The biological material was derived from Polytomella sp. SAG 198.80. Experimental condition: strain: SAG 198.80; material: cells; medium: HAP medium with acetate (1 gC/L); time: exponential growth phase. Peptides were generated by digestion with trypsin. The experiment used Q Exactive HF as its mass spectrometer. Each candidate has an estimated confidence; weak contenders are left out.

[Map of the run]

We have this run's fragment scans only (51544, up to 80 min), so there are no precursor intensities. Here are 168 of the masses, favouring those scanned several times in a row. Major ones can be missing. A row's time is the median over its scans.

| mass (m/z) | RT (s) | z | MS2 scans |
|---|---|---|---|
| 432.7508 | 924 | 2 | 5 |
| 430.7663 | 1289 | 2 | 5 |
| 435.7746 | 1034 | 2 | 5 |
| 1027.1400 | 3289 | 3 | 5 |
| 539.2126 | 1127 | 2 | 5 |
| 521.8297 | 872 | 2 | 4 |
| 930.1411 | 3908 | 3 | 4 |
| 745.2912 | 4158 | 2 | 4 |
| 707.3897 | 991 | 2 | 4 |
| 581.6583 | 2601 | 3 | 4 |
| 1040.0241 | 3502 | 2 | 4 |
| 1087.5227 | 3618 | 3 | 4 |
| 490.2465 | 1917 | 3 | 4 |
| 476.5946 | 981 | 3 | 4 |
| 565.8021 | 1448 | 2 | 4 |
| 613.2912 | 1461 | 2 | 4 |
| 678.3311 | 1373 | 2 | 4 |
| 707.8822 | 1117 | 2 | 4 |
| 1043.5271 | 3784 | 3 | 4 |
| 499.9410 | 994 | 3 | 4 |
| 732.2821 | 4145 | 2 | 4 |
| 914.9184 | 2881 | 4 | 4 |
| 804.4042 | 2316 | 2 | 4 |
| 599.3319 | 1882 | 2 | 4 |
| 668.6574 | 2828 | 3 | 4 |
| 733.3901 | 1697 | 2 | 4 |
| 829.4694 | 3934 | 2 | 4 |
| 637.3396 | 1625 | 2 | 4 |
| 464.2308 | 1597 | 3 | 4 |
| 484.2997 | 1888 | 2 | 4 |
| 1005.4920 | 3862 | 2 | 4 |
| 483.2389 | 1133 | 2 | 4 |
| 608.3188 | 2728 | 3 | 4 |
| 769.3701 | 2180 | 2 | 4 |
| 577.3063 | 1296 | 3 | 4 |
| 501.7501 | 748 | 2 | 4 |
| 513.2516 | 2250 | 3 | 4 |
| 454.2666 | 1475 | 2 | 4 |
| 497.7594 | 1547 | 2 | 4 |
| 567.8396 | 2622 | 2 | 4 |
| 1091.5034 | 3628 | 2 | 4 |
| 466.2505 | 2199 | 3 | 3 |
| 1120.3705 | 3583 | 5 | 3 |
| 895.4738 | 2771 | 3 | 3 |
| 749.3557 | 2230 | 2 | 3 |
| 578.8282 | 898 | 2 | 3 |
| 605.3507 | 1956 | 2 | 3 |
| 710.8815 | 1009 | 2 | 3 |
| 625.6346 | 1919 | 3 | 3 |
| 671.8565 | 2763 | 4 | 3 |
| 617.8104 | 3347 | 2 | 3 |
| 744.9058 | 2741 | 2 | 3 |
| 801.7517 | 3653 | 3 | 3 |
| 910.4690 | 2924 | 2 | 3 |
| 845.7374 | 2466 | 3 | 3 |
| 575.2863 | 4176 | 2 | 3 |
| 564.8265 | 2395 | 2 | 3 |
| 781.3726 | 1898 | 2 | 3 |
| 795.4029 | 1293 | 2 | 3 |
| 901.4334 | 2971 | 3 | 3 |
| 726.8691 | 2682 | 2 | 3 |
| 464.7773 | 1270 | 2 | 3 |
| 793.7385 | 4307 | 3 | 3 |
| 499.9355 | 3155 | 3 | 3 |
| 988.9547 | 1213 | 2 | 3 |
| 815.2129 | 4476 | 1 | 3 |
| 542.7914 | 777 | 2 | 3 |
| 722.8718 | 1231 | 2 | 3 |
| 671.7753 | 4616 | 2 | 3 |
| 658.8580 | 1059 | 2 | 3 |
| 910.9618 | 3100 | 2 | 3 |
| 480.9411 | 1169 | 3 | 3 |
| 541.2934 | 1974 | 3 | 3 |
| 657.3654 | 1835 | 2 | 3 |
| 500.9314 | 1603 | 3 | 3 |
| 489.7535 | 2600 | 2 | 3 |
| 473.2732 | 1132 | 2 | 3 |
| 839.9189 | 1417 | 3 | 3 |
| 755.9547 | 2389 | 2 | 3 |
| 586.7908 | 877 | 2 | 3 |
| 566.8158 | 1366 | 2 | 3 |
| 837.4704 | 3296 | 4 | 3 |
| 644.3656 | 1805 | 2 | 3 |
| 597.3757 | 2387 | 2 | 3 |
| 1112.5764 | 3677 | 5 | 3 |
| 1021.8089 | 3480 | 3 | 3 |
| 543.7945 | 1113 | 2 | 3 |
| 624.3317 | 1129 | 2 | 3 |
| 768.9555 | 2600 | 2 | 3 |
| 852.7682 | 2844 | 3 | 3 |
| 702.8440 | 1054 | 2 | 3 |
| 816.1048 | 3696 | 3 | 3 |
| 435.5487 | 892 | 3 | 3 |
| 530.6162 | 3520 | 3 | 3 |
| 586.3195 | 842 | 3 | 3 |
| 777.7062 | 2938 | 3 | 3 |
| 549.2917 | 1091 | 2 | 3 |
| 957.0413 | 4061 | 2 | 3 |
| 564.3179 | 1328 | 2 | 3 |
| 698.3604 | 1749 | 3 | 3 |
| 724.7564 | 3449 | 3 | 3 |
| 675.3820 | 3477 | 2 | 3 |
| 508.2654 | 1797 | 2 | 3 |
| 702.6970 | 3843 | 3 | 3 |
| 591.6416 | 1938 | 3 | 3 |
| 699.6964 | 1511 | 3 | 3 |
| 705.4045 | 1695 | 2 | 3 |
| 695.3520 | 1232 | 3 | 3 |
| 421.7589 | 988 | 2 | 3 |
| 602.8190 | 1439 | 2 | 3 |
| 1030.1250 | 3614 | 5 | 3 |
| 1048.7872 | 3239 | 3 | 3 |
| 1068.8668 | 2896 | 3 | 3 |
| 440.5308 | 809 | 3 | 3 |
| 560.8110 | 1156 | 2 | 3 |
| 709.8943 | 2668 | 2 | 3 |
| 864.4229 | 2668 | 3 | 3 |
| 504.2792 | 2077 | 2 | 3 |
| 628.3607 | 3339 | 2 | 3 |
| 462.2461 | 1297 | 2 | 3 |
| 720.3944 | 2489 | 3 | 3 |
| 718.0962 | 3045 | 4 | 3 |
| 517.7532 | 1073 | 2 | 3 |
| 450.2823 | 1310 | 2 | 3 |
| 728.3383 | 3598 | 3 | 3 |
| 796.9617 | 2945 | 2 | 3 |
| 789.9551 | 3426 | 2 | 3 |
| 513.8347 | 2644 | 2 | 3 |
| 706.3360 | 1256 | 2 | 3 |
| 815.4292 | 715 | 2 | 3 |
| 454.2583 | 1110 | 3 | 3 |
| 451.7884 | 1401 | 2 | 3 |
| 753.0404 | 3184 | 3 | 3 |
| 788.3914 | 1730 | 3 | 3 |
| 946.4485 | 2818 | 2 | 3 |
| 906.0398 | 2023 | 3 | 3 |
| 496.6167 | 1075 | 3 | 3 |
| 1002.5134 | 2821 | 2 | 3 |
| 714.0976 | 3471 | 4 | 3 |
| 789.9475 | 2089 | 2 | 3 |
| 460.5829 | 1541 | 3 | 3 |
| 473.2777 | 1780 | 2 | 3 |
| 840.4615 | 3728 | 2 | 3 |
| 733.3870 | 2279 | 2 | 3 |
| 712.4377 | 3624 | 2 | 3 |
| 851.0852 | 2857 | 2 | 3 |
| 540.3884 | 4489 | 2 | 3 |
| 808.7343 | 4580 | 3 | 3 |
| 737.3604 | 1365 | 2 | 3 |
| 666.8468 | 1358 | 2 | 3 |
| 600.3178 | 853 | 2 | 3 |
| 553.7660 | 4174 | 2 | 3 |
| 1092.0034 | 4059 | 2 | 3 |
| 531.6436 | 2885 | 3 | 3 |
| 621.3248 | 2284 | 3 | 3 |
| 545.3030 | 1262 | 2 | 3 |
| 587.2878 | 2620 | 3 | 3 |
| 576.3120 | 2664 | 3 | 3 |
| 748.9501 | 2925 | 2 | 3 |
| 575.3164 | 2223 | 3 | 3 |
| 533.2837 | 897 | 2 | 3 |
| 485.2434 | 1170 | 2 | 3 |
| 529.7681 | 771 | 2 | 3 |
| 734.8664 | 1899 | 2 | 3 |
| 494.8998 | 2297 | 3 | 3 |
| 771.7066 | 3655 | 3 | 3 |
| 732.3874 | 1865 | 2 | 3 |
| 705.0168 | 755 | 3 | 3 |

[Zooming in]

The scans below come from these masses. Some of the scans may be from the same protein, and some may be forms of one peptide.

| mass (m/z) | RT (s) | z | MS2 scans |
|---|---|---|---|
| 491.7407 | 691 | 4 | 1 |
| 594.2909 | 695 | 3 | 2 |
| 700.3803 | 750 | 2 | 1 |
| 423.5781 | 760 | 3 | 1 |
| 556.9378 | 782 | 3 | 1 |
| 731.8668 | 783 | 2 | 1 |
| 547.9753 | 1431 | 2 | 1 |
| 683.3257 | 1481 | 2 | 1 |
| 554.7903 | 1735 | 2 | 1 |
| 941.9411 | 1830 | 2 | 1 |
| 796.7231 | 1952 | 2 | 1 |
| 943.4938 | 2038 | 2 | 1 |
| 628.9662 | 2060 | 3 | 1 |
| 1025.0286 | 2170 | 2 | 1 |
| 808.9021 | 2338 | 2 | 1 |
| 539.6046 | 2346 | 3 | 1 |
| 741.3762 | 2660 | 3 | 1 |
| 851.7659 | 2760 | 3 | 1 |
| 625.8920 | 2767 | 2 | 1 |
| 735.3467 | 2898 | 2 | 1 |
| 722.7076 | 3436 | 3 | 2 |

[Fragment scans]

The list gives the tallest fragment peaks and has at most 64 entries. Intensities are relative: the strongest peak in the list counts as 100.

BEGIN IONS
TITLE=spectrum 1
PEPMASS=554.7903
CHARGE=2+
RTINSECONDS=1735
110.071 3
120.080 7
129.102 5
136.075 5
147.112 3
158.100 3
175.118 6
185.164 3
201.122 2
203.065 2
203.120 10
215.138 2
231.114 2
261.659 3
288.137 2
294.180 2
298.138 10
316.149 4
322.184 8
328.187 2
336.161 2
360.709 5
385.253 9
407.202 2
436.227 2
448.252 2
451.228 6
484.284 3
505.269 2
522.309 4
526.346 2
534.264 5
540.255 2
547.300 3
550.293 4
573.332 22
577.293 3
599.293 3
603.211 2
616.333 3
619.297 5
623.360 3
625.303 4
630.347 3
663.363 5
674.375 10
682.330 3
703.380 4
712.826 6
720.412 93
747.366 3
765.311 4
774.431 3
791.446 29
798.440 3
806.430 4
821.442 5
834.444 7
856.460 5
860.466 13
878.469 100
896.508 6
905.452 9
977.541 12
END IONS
Likeliest peptide: no reliable match

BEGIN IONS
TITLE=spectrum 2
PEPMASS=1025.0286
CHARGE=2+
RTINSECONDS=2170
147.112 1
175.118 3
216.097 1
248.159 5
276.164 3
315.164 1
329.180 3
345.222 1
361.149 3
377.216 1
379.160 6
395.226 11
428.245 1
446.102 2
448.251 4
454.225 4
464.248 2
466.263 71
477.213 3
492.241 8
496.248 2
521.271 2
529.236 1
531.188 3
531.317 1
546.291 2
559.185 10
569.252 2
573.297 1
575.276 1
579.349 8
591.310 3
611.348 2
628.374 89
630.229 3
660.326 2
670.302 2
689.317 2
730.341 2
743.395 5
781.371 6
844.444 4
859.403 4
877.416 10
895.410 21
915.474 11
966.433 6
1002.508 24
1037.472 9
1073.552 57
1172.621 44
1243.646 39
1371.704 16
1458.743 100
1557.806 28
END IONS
Likeliest peptide: YSQLVSQAVASATDPSVVAR
Certainty: confident, 99%
Next best: none
Fragment matches:
1458.743  y15
628.374  y6
1073.552  y11
1172.621  y12
1243.646  y13
1557.806  y16
1002.508  y10
1371.704  y14
915.474  y9
492.241  b4
379.160  b3
743.395  y7
844.444  y8
361.149  b3-H2O
175.118  y1
591.310  b5
329.180  int. SQL
611.348  y6-NH3
464.248  a4
660.326  b6-H2O
345.222  y3
531.317  y5
315.164  int. VSQ
216.097  int. SQ
428.245  int. SQLV
573.297  b5-H2O

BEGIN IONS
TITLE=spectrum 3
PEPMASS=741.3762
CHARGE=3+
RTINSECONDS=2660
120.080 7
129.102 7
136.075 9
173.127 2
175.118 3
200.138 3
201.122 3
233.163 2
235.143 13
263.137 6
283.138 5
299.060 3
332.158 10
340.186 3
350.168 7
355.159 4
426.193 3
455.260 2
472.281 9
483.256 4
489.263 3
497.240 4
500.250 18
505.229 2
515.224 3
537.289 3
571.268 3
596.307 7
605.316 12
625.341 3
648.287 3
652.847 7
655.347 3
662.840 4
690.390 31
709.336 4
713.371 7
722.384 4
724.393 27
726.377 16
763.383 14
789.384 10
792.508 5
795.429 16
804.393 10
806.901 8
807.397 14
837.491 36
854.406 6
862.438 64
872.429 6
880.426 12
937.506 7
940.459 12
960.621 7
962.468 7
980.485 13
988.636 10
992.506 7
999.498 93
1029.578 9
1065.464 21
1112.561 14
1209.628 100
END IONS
Likeliest peptide: VYSLFSTTNPIHGDAFPSIR
Certainty: confident, 99%
Next best: none
Fragment matches:
1209.628  y11
999.498  y9
862.438  y8
690.390  y6
500.250  y9²⁺
1112.561  y10
807.397  y15²⁺ isotope
763.383  y14²⁺
235.143  a2
980.485  y18²⁺
605.316  y11²⁺
880.426  y16²⁺
332.158  b3-H2O
472.281  y4
136.075  immonium Y
806.901  y15²⁺
596.307  y11-H2O²⁺
120.080  immonium F
350.168  b3
263.137  b2
201.122  int. SL
175.118  y1
455.260  y4-NH3
173.127  int. SL-CO

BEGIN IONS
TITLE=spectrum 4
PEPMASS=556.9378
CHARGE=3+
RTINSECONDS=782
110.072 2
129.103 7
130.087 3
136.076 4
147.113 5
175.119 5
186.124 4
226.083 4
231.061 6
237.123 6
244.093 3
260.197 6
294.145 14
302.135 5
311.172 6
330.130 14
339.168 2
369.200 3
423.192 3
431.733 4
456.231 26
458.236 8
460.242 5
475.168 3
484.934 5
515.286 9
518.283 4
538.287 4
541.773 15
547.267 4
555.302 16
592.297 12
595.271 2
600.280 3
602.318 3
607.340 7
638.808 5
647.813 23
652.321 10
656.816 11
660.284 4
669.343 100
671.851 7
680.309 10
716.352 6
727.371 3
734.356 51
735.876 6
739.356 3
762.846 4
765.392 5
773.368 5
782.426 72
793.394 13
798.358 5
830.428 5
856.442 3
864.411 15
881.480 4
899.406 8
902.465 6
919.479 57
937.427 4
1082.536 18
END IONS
Likeliest peptide: ENIETYGKSEEELK
Certainty: confident, 99%
Next best: none
Fragment matches:
919.479  y8
734.356  y6
647.813  y11-H2O²⁺
1082.536  y9
541.773  y9²⁺
592.297  y10²⁺
656.816  y11²⁺
129.103  y1-H2O
260.197  y2
716.352  y6-H2O
460.242  y8²⁺
147.113  y1
518.283  y4
226.083  b2-H2O
136.076  immonium Y
431.733  y7²⁺
475.168  int. SEEE
244.093  b2
130.087  y1-NH3
339.168  b3-H2O

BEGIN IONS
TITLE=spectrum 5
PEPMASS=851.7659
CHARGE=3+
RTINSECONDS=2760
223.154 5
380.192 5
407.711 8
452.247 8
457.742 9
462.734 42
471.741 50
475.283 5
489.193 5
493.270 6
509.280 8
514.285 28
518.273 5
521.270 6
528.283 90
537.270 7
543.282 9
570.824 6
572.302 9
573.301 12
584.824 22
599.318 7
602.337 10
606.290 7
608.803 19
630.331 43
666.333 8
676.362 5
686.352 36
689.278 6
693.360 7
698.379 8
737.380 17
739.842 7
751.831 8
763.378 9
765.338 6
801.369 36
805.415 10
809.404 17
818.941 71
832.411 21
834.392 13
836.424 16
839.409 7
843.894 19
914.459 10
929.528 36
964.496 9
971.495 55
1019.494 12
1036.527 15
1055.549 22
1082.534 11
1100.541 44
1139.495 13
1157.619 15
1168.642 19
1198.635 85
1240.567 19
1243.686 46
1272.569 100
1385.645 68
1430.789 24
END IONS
Likeliest peptide: HIELHPSQLLLGDEGIDSFGTFK
Certainty: confident, 99%
Next best: none
Fragment matches:
1272.569  y12
528.283  b9²⁺
1385.645  y13
471.741  b8²⁺
630.331  b5
462.734  b8-H2O²⁺
801.369  y7
686.352  y6
584.824  b10²⁺
1055.549  b9
1168.642  b10
602.337  a5
914.459  y8
452.247  y4
407.711  b7²⁺
599.318  y5
493.270  b4
380.192  b3
223.154  a2

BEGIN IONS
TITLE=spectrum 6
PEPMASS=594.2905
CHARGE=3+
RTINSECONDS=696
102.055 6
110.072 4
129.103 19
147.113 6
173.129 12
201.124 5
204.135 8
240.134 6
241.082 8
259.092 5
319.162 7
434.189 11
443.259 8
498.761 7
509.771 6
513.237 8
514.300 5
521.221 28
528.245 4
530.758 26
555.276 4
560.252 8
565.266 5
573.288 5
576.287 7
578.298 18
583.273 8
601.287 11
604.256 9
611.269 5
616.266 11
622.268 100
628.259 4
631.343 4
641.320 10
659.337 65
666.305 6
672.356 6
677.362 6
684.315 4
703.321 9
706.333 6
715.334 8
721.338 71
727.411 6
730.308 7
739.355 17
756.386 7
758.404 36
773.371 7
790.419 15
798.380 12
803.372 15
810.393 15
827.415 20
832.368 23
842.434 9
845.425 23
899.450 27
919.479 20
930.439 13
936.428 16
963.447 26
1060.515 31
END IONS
Likeliest peptide: KSNISEVSSQVTSDDGK
Certainty: confident, 99%
Next best: none
Fragment matches:
622.268  y6
721.338  y7
659.337  b6
758.404  b7
521.221  y5
832.368  y8-NH3
129.103  y1-H2O
936.428  y9
173.129  int. IS-CO
434.189  y4
641.320  b6-H2O
703.321  y7-H2O
604.256  y6-H2O
443.259  b4
204.135  y2
319.162  y3
147.113  y1
102.055  immonium E
201.124  int. IS
631.343  a6

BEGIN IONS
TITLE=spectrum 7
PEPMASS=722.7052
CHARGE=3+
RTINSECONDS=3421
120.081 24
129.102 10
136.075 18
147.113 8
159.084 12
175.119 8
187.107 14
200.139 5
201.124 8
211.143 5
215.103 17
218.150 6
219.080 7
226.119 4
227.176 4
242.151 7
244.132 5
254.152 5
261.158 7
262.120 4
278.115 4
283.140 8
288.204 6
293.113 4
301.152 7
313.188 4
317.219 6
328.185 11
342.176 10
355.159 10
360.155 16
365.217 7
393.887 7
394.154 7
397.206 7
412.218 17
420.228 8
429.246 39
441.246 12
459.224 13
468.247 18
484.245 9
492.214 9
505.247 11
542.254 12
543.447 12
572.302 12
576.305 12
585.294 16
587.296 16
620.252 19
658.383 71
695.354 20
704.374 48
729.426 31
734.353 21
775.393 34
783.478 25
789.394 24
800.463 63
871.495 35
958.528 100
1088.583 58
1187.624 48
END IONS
Likeliest peptide: DVISAATSAYSAASAAAGAAAAVAK
Certainty: probable, 90%
Next best: none
Fragment matches:
958.528  y12
658.383  y8
800.463  y10
1187.624  y15
871.495  y11
729.426  y9
468.247  b5-H2O
136.075  immonium Y
215.103  b2
187.107  a2
328.185  b3
129.102  y1-H2O
201.124  y2-NH3
147.113  y1
301.152  int. AASA
242.151  int. AAV
397.206  b4-H2O
365.217  y9²⁺
218.150  y2
317.219  y3
200.139  y2-H2O
313.188  int. AAAV

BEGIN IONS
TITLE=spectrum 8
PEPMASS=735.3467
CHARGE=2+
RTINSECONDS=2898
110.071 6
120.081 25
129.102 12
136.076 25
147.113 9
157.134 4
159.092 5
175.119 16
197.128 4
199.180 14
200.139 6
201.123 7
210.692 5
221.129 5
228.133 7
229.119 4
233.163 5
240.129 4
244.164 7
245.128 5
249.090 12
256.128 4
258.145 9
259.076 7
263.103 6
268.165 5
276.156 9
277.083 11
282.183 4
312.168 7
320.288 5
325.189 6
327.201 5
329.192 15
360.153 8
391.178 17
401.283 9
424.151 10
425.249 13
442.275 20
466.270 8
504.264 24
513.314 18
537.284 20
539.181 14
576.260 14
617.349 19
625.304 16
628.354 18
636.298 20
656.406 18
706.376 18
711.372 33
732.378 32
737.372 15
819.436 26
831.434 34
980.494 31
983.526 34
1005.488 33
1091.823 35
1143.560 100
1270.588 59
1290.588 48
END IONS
Likeliest peptide: M[+15.9949]EFDVVDILDEK isolated at M+1
Certainty: confident, 99%
Next best: none
Fragment matches:
831.434  y7
732.378  y6
120.081  immonium F
504.264  y4
617.349  y5
391.178  y3
539.181  b4
129.102  y1-H2O
249.090  a2
277.083  b2
424.151  b3
258.145  y2-H2O
276.156  y2
147.113  y1
360.153  b3-CH4SO
259.076  b2-H2O

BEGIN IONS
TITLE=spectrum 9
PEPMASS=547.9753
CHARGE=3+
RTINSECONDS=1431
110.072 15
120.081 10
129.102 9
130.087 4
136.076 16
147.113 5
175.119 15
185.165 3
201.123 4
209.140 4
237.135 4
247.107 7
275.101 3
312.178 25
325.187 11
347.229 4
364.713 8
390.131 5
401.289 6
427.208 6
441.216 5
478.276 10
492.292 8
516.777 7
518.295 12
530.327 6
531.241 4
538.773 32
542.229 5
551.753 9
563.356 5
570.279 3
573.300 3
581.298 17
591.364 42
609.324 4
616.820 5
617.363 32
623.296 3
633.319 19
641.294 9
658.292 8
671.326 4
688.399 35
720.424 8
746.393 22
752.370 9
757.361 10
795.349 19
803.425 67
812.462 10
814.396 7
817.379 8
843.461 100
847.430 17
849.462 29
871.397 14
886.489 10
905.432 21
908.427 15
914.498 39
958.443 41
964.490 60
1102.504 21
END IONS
Likeliest peptide: HVAGILHAPIDTLER
Certainty: confident, 99%
Next best: none
Fragment matches:
843.461  y7
591.364  b6
914.498  y8
633.319  y5
175.119  y1
110.072  immonium H
518.295  y4
478.276  b5
364.713  b7²⁺
209.140  a2
237.135  b2

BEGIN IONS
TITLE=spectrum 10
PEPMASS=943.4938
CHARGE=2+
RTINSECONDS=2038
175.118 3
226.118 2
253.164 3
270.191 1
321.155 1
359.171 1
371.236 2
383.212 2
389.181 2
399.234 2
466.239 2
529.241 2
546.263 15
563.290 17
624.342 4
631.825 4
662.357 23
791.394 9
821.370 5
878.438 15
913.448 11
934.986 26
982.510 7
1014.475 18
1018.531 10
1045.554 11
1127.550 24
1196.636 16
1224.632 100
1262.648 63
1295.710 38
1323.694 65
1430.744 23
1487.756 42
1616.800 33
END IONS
Likeliest peptide: IREGPAPFNLEVPQYR
Certainty: confident, 99%
Next best: none
Fragment matches:
1224.632  b11
1323.694  b12
1262.648  y10
1487.756  y13
1295.710  a12
1616.800  y14
934.986  precursor-NH3²⁺
662.357  y5
1430.744  y12
563.290  y4
1196.636  a11
878.438  y15-NH3²⁺
546.263  y4-NH3
1018.531  y8
791.394  y6
982.510  b9
631.825  y10²⁺
624.342  b6
175.118  y1
253.164  b2-NH3
399.234  b3
226.118  int. PQ
389.181  int. PQY
466.239  y3
371.236  a3
321.155  y2-NH3
359.171  int. PFN
270.191  b2

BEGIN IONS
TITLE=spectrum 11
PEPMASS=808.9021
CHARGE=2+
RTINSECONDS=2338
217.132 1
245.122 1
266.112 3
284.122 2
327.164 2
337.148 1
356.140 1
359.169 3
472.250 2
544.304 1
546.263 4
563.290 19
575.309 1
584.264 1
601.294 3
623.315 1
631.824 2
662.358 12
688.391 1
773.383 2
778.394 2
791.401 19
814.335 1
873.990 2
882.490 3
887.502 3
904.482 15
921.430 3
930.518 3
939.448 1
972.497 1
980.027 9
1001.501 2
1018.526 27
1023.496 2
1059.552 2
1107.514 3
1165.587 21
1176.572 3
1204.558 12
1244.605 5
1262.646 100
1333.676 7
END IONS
Compared with scan 10, the neutral mass is about 269.18 Da lighter. Shared peaks include scan 10's y4, y5, y6, y8, y10 and y10²⁺.
Likeliest peptide: EGPAPFNLEVPQYR
Certainty: confident, 99%
Next best: none
Fragment matches:
1262.646  y10
1018.526  y8
1165.587  y9
791.401  y6
563.290  y4
904.482  y7
662.358  y5
1333.676  y11
546.263  y4-NH3
359.169  int. PFN
266.112  b3-H2O
601.294  int. PFNLE
631.824  y10²⁺
1001.501  y8-NH3
284.122  b3
773.383  y6-H2O
472.250  int. PFNL
337.148  b4-H2O
623.315  y10-NH3²⁺

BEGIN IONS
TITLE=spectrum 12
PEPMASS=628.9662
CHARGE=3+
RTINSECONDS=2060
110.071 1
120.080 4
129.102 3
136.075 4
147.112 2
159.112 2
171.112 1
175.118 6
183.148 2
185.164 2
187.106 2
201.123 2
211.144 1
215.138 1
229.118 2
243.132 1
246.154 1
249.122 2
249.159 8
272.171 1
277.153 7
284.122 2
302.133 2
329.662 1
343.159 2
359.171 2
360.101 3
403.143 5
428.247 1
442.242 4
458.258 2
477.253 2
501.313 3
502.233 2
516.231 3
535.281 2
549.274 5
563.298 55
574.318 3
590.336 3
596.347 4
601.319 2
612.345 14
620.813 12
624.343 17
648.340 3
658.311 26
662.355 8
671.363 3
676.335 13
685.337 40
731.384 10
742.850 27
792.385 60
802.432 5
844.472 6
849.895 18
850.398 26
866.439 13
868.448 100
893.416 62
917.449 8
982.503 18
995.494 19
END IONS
Likeliest peptide: VSDVDEDLEFELYRR
Certainty: confident, 99%
Next best: none
Fragment matches:
893.416  y14²⁺
792.385  y12²⁺
563.298  y8²⁺
685.337  y10²⁺
742.850  y11²⁺
850.398  y13²⁺ isotope
995.494  y7-NH3
849.895  y13²⁺
866.439  y6-NH3
676.335  y10-H2O²⁺
620.813  y9²⁺
249.159  int. LY-CO
277.153  int. LY
175.118  y1
136.075  immonium Y
442.242  y6²⁺
120.080  immonium F
516.231  b5
360.101  int. DED
590.336  y4-NH3
187.106  b2
201.123  int. DL-CO
302.133  b3
159.112  a2
477.253  y3-NH3
284.122  b3-H2O
229.118  int. DL
215.138  int. LE-CO
243.132  int. LE

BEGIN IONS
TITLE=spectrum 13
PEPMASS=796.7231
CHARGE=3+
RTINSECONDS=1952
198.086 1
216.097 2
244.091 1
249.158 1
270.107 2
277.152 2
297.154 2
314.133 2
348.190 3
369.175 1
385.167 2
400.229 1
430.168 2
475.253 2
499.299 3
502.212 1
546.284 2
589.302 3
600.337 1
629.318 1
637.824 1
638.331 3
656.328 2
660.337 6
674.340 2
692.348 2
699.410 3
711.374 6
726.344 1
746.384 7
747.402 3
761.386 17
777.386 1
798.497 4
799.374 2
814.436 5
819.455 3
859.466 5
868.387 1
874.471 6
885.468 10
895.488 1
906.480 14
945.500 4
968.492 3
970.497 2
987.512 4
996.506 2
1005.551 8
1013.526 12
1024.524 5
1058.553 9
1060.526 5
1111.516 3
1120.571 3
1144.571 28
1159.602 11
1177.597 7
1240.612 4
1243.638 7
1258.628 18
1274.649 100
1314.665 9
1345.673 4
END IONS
Likeliest peptide: ALDSDPSLSGSVPTDAITANVSNR isolated at M+1
Certainty: probable, 90%
Next best: none
Fragment matches:
1144.571  y11-NH3
1258.628  y12
761.386  y7
874.471  y8
660.337  y6
1060.526  y10
945.500  y9
1240.612  y12-H2O
589.302  y5
1111.516  b12-H2O
799.374  b8
385.167  int. PTDA
475.253  y4
314.133  int. PTD
502.212  b5
369.175  b4-H2O
868.387  b9-H2O

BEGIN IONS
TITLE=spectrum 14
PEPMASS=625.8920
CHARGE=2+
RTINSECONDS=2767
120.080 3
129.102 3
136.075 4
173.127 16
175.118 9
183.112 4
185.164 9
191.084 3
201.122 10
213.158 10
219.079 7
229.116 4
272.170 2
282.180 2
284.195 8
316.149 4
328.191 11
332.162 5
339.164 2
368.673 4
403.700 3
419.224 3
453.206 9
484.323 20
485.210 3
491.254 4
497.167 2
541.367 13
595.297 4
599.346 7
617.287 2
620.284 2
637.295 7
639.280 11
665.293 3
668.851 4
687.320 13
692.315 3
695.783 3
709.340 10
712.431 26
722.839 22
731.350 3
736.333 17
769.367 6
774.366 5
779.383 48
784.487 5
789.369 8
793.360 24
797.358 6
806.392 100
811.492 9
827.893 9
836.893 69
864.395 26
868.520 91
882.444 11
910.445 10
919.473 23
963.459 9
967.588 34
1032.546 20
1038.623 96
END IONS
Likeliest peptide: LVAVGVIDVLPR
Certainty: confident, 99%
Next best: none
Fragment matches:
1038.623  y10
868.520  y8
967.588  y9
712.431  y6
484.323  y4
213.158  b2
175.118  y1
811.492  y7
185.164  a2
284.195  b3
599.346  y5
272.170  y2
Apparently also in the isolation window: SMLLPNC[+57.0215]LFR, 2+, precursor 625.82. Ions: b2 219.079, b3 332.162, y4 595.297, y5 709.340, y6 806.392, y7 919.473

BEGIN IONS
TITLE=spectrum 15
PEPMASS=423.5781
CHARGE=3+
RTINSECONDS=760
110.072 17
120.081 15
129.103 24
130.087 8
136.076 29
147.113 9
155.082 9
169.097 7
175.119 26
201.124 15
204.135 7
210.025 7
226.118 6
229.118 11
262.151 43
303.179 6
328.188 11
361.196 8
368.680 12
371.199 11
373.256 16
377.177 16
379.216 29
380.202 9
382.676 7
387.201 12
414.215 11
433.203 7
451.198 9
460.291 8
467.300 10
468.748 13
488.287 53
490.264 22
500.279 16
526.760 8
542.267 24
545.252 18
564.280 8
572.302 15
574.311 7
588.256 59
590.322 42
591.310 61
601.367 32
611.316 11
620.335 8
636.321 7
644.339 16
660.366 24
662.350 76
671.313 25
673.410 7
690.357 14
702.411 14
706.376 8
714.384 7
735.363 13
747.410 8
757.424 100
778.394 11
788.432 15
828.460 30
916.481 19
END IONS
Likeliest peptide: IVDLAPAEANKK
Certainty: confident, 99%
Next best: none
Fragment matches:
757.424  y7
828.460  y8
379.216  y7²⁺
129.103  y1-H2O
660.366  y6
572.302  y5-NH3
328.188  b3
147.113  y1
460.291  y4
130.087  y1-NH3

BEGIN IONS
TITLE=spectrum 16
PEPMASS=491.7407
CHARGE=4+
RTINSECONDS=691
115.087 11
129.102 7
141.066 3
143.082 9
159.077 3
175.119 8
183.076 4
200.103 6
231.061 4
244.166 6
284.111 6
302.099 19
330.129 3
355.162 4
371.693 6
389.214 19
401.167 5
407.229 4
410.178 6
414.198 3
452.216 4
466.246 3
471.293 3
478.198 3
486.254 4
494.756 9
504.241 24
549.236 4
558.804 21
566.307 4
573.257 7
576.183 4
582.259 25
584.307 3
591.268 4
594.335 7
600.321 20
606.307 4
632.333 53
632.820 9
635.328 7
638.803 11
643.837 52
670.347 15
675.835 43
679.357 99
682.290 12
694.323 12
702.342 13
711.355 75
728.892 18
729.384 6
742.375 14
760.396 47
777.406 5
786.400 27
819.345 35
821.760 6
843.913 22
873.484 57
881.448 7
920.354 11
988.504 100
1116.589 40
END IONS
Likeliest peptide: AAADDVASM[+15.9949]KDIQKDVDR
Certainty: confident, 99%
Next best: none
Fragment matches:
988.504  y8
679.357  y12-CH4SO²⁺
711.355  y12²⁺
873.484  y7
632.333  y5
643.837  y11-CH4SO²⁺
760.396  y6
675.835  y11²⁺
1116.589  y9
504.241  y4
558.804  y9²⁺
302.099  int. ADD
389.214  y3
742.375  y6-H2O
702.342  y12-H2O²⁺
115.087  a2
494.756  y8²⁺
143.082  b2
175.119  y1
371.693  y6-H2O²⁺
401.167  int. ADDV
231.061  int. DD
478.198  int. SM[+15.9949]KD
159.077  int. AS
141.066  int. AS-H2O
330.129  int. DDV

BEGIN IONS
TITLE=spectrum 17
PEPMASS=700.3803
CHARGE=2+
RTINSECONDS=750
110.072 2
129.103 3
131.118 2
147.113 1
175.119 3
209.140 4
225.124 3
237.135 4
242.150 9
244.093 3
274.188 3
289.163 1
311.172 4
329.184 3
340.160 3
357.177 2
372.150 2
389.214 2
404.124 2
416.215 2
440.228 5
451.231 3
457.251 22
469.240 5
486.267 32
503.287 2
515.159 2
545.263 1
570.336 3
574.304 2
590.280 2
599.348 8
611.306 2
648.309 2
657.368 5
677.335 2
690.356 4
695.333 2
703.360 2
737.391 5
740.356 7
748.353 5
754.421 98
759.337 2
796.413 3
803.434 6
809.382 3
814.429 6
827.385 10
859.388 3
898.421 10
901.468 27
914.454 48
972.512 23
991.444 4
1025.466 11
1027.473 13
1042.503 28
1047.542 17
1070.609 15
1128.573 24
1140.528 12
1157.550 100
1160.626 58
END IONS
Likeliest peptide: LQSVASSQLPNQK
Certainty: confident, 99%
Next best: none
Fragment matches:
486.267  y4
901.468  y8
972.512  y9
242.150  b2
599.348  y5
469.240  y4-NH3
311.172  b3-H2O
225.124  b2-NH3
329.184  b3
129.103  y1-H2O
389.214  y3
147.113  y1

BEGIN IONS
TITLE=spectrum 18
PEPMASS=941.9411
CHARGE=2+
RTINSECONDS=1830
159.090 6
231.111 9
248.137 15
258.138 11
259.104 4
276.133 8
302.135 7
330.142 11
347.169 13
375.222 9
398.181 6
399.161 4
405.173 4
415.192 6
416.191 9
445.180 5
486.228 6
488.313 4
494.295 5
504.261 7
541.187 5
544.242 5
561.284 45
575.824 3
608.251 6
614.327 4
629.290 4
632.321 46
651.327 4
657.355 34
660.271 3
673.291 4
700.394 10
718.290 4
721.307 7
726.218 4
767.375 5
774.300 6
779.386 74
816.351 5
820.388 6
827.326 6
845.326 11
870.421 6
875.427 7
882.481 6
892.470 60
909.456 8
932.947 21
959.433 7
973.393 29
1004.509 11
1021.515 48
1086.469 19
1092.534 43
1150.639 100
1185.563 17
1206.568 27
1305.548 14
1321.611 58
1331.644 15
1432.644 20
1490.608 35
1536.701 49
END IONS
Likeliest peptide: QFASQDNAELFAGEVEK
Certainty: confident, 99%
Next best: none
Fragment matches:
779.386  y7
892.470  y8
1321.611  y12
1536.701  y14
1021.515  y9
632.321  y6
561.284  y5
1092.534  y10
973.393  b9-H2O
1432.644  y13-NH3
1086.469  b10-H2O
248.137  a2
1305.548  b12-NH3
347.169  b3
845.326  b8-NH3
258.138  y2-H2O
330.142  b3-NH3
375.222  y3
416.191  b4-H2O
276.133  b2
504.261  y4
774.300  b7-NH3
544.242  b5-H2O
405.173  int. FAGE
259.104  b2-NH3

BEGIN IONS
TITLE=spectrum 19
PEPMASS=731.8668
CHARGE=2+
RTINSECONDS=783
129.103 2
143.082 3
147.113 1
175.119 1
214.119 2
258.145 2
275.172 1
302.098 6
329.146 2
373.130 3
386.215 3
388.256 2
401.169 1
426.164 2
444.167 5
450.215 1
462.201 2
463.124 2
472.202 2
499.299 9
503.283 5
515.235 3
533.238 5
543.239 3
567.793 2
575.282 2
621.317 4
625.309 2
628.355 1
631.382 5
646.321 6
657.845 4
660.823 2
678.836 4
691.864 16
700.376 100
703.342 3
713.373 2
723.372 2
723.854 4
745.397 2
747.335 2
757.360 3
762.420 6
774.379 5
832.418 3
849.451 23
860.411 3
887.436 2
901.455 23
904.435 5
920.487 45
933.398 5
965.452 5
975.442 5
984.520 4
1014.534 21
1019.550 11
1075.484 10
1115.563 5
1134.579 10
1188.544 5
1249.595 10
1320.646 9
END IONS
Likeliest peptide: AAADDVASMKDIQK
Certainty: confident, 99%
Next best: none
Fragment matches:
920.487  y8
849.451  y7
1019.550  y9
1249.595  y11
1134.579  y10
1075.484  b11
1320.646  y12
762.420  y6
302.098  int. ADD
631.382  y5
503.283  y4
1188.544  b12
444.167  b5
832.418  y7-NH3
143.082  b2
543.239  b6
625.309  y11²⁺
745.397  y6-NH3
462.201  int. SMKD
129.103  y1-H2O
660.823  y12²⁺
388.256  y3
258.145  y2-NH3
329.146  b4
426.164  b5-H2O
567.793  y10²⁺
214.119  b3
401.169  int. ADDV
147.113  y1
275.172  y2

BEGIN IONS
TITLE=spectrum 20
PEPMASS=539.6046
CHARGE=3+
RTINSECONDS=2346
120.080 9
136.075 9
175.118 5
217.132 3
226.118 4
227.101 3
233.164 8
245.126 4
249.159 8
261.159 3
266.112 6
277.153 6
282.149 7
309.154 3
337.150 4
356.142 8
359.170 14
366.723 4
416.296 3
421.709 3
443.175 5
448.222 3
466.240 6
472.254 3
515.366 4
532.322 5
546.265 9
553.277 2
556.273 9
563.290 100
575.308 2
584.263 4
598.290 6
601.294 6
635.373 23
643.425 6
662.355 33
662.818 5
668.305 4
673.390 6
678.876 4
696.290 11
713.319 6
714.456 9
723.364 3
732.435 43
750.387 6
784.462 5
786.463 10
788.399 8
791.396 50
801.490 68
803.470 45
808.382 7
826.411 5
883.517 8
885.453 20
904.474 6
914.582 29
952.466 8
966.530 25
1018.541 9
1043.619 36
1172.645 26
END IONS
Same neutral mass as scan 11, at another charge and at about the same time. Shared peaks include scan 11's y4, y5, y6, y7 and y8.
Likeliest peptide: EGPAPFNLEVPQYR
Certainty: confident, 99%
Next best: none
Fragment matches:
563.290  y4
791.396  y6
662.355  y5
359.170  int. PFN
696.290  b7-NH3
546.265  y4-NH3
1018.541  y8
136.075  immonium Y
120.080  immonium F
808.382  b8-H2O
282.149  y4²⁺
713.319  b7
601.294  int. PFNLE
904.474  y7
466.240  y3
266.112  b3-H2O
175.118  y1
826.411  b8
337.150  b4-H2O
226.118  int. GPA
472.254  int. PFNL

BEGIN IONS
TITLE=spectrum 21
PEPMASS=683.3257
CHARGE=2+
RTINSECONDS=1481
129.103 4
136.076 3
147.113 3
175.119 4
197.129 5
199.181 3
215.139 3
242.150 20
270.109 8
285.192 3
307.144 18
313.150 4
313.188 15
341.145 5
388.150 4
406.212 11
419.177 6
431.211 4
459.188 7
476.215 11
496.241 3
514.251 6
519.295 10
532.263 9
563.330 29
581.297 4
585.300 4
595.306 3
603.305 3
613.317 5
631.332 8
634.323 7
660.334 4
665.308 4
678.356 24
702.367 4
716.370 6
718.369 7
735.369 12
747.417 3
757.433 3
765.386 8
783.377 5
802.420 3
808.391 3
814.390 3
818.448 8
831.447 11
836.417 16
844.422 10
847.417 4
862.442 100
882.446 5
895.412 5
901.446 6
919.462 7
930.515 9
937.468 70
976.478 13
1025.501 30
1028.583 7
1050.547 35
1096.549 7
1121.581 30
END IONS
Likeliest peptide: GPDAYPSN[+0.9840]GAFLR
Certainty: confident, 99%
Next best: none
Fragment matches:
862.442  y8
1025.501  y9
563.330  y5
678.356  y6
844.422  y8-H2O
270.109  b3
765.386  y7
1096.549  y10
341.145  b4
175.119  y1
313.150  a4
136.076  immonium Y

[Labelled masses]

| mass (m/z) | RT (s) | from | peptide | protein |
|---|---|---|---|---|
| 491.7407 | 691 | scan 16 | AAADDVASM[+15.9949]KDIQKDVDR | Cytochrome b-c1 complex subunit Rieske, mitochondrial (A0A7S0UN45) |
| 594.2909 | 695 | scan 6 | KSNISEVSSQVTSDDGK | Large ribosomal subunit protein bL9c (A0A7S0V342) |
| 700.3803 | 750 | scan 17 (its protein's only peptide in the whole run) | LQSVASSQLPNQK | Uncharacterized protein (A0A7S0V4P4) (rests on one peptide) |
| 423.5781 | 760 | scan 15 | IVDLAPAEANKK | Amidinotransferase (A0A7S0UIB9) |
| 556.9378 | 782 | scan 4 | ENIETYGKSEEELK | Large ribosomal subunit protein bL9c (A0A7S0V342) |
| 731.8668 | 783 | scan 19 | AAADDVASMKDIQK | Cytochrome b-c1 complex subunit Rieske, mitochondrial (A0A7S0UN45) |
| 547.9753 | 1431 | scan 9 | HVAGILHAPIDTLER | Amidinotransferase (A0A7S0UIB9) |
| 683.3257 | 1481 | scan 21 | GPDAYPSN[+0.9840]GAFLR | Exportin-1 C-terminal domain-containing protein (A0A7S0UXQ6) |
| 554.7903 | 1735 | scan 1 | unlabelled | - |
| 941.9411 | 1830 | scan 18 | QFASQDNAELFAGEVEK | Exportin-1 C-terminal domain-containing protein (A0A7S0UXQ6) |
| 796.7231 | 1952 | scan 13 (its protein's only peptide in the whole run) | ALDSDPSLSGSVPTDAITANVSNR isolated at M+1 | Glutaredoxin domain-containing protein (A0A7S0UUM8) (rests on one peptide) |
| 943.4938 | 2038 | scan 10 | IREGPAPFNLEVPQYR | Cytochrome b-c1 complex subunit Rieske, mitochondrial (A0A7S0UN45) |
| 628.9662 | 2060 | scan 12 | VSDVDEDLEFELYRR | N-end rule aminoacyl transferase C-terminal domain-containing protein (A0A7S0YXG4) |
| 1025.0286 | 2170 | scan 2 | YSQLVSQAVASATDPSVVAR | Exportin-1 C-terminal domain-containing protein (A0A7S0UXQ6) |
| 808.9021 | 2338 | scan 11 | EGPAPFNLEVPQYR | Cytochrome b-c1 complex subunit Rieske, mitochondrial (A0A7S0UN45) |
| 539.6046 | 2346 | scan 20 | EGPAPFNLEVPQYR | Cytochrome b-c1 complex subunit Rieske, mitochondrial (A0A7S0UN45) |
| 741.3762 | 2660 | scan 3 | VYSLFSTTNPIHGDAFPSIR | Sphingosine-1-phosphate lyase (A0A7S0UW37) |
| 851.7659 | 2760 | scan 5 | HIELHPSQLLLGDEGIDSFGTFK | Large ribosomal subunit protein bL9c (A0A7S0V342) |
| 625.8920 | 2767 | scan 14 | LVAVGVIDVLPR | N-end rule aminoacyl transferase C-terminal domain-containing protein (A0A7S0YXG4) |
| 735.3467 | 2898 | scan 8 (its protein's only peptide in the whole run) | M[+15.9949]EFDVVDILDEK isolated at M+1 | Glutaredoxin domain-containing protein (A0A7S0UUM8) (rests on one peptide) |
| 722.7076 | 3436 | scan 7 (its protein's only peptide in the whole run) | DVISAATSAYSAASAAAGAAAAVAK | Endonuclease (A0A7S0V101) (rests on one peptide) |

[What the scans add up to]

- Scans 2, 18 and 21: 3 peptides of Exportin-1 C-terminal domain-containing protein (PPAR00522_LOCUS10699, A0A7S0UXQ6, Polytomella parva). These scans cover residues 86-105, 332-344 and 392-408 of its 438 residues.
- Scans 4, 5 and 6: 3 peptides of Large ribosomal subunit protein bL9c (PPAR00522_LOCUS12098, A0A7S0V342, Polytomella parva). These scans cover residues 67-83, 126-139 and 196-218 of its 262 residues.
- Scans 8 and 13: 2 peptides of Glutaredoxin domain-containing protein (PPAR00522_LOCUS6182, A0A7S0UUM8, Polytomella parva). These scans cover residues 129-152 and 259-270 of its 320 residues.
- Scans 9 and 15: 2 peptides of Amidinotransferase (PPAR00522_LOCUS52, A0A7S0UIB9, Polytomella parva). These scans cover residues 318-329 and 472-486 of its 500 residues.
- Scans 10, 11, 16, 19 and 20: 4 peptides of Cytochrome b-c1 complex subunit Rieske, mitochondrial (PPAR00522_LOCUS325, A0A7S0UN45, Polytomella parva). These scans cover residues 166-183 and 228-243 of its 253 residues.
- Scans 12 and 14: 2 peptides of N-end rule aminoacyl transferase C-terminal domain-containing protein (PPAR00522_LOCUS22072, A0A7S0YXG4, Polytomella parva). These scans cover residues 38-52 and 108-119 of its 271 residues.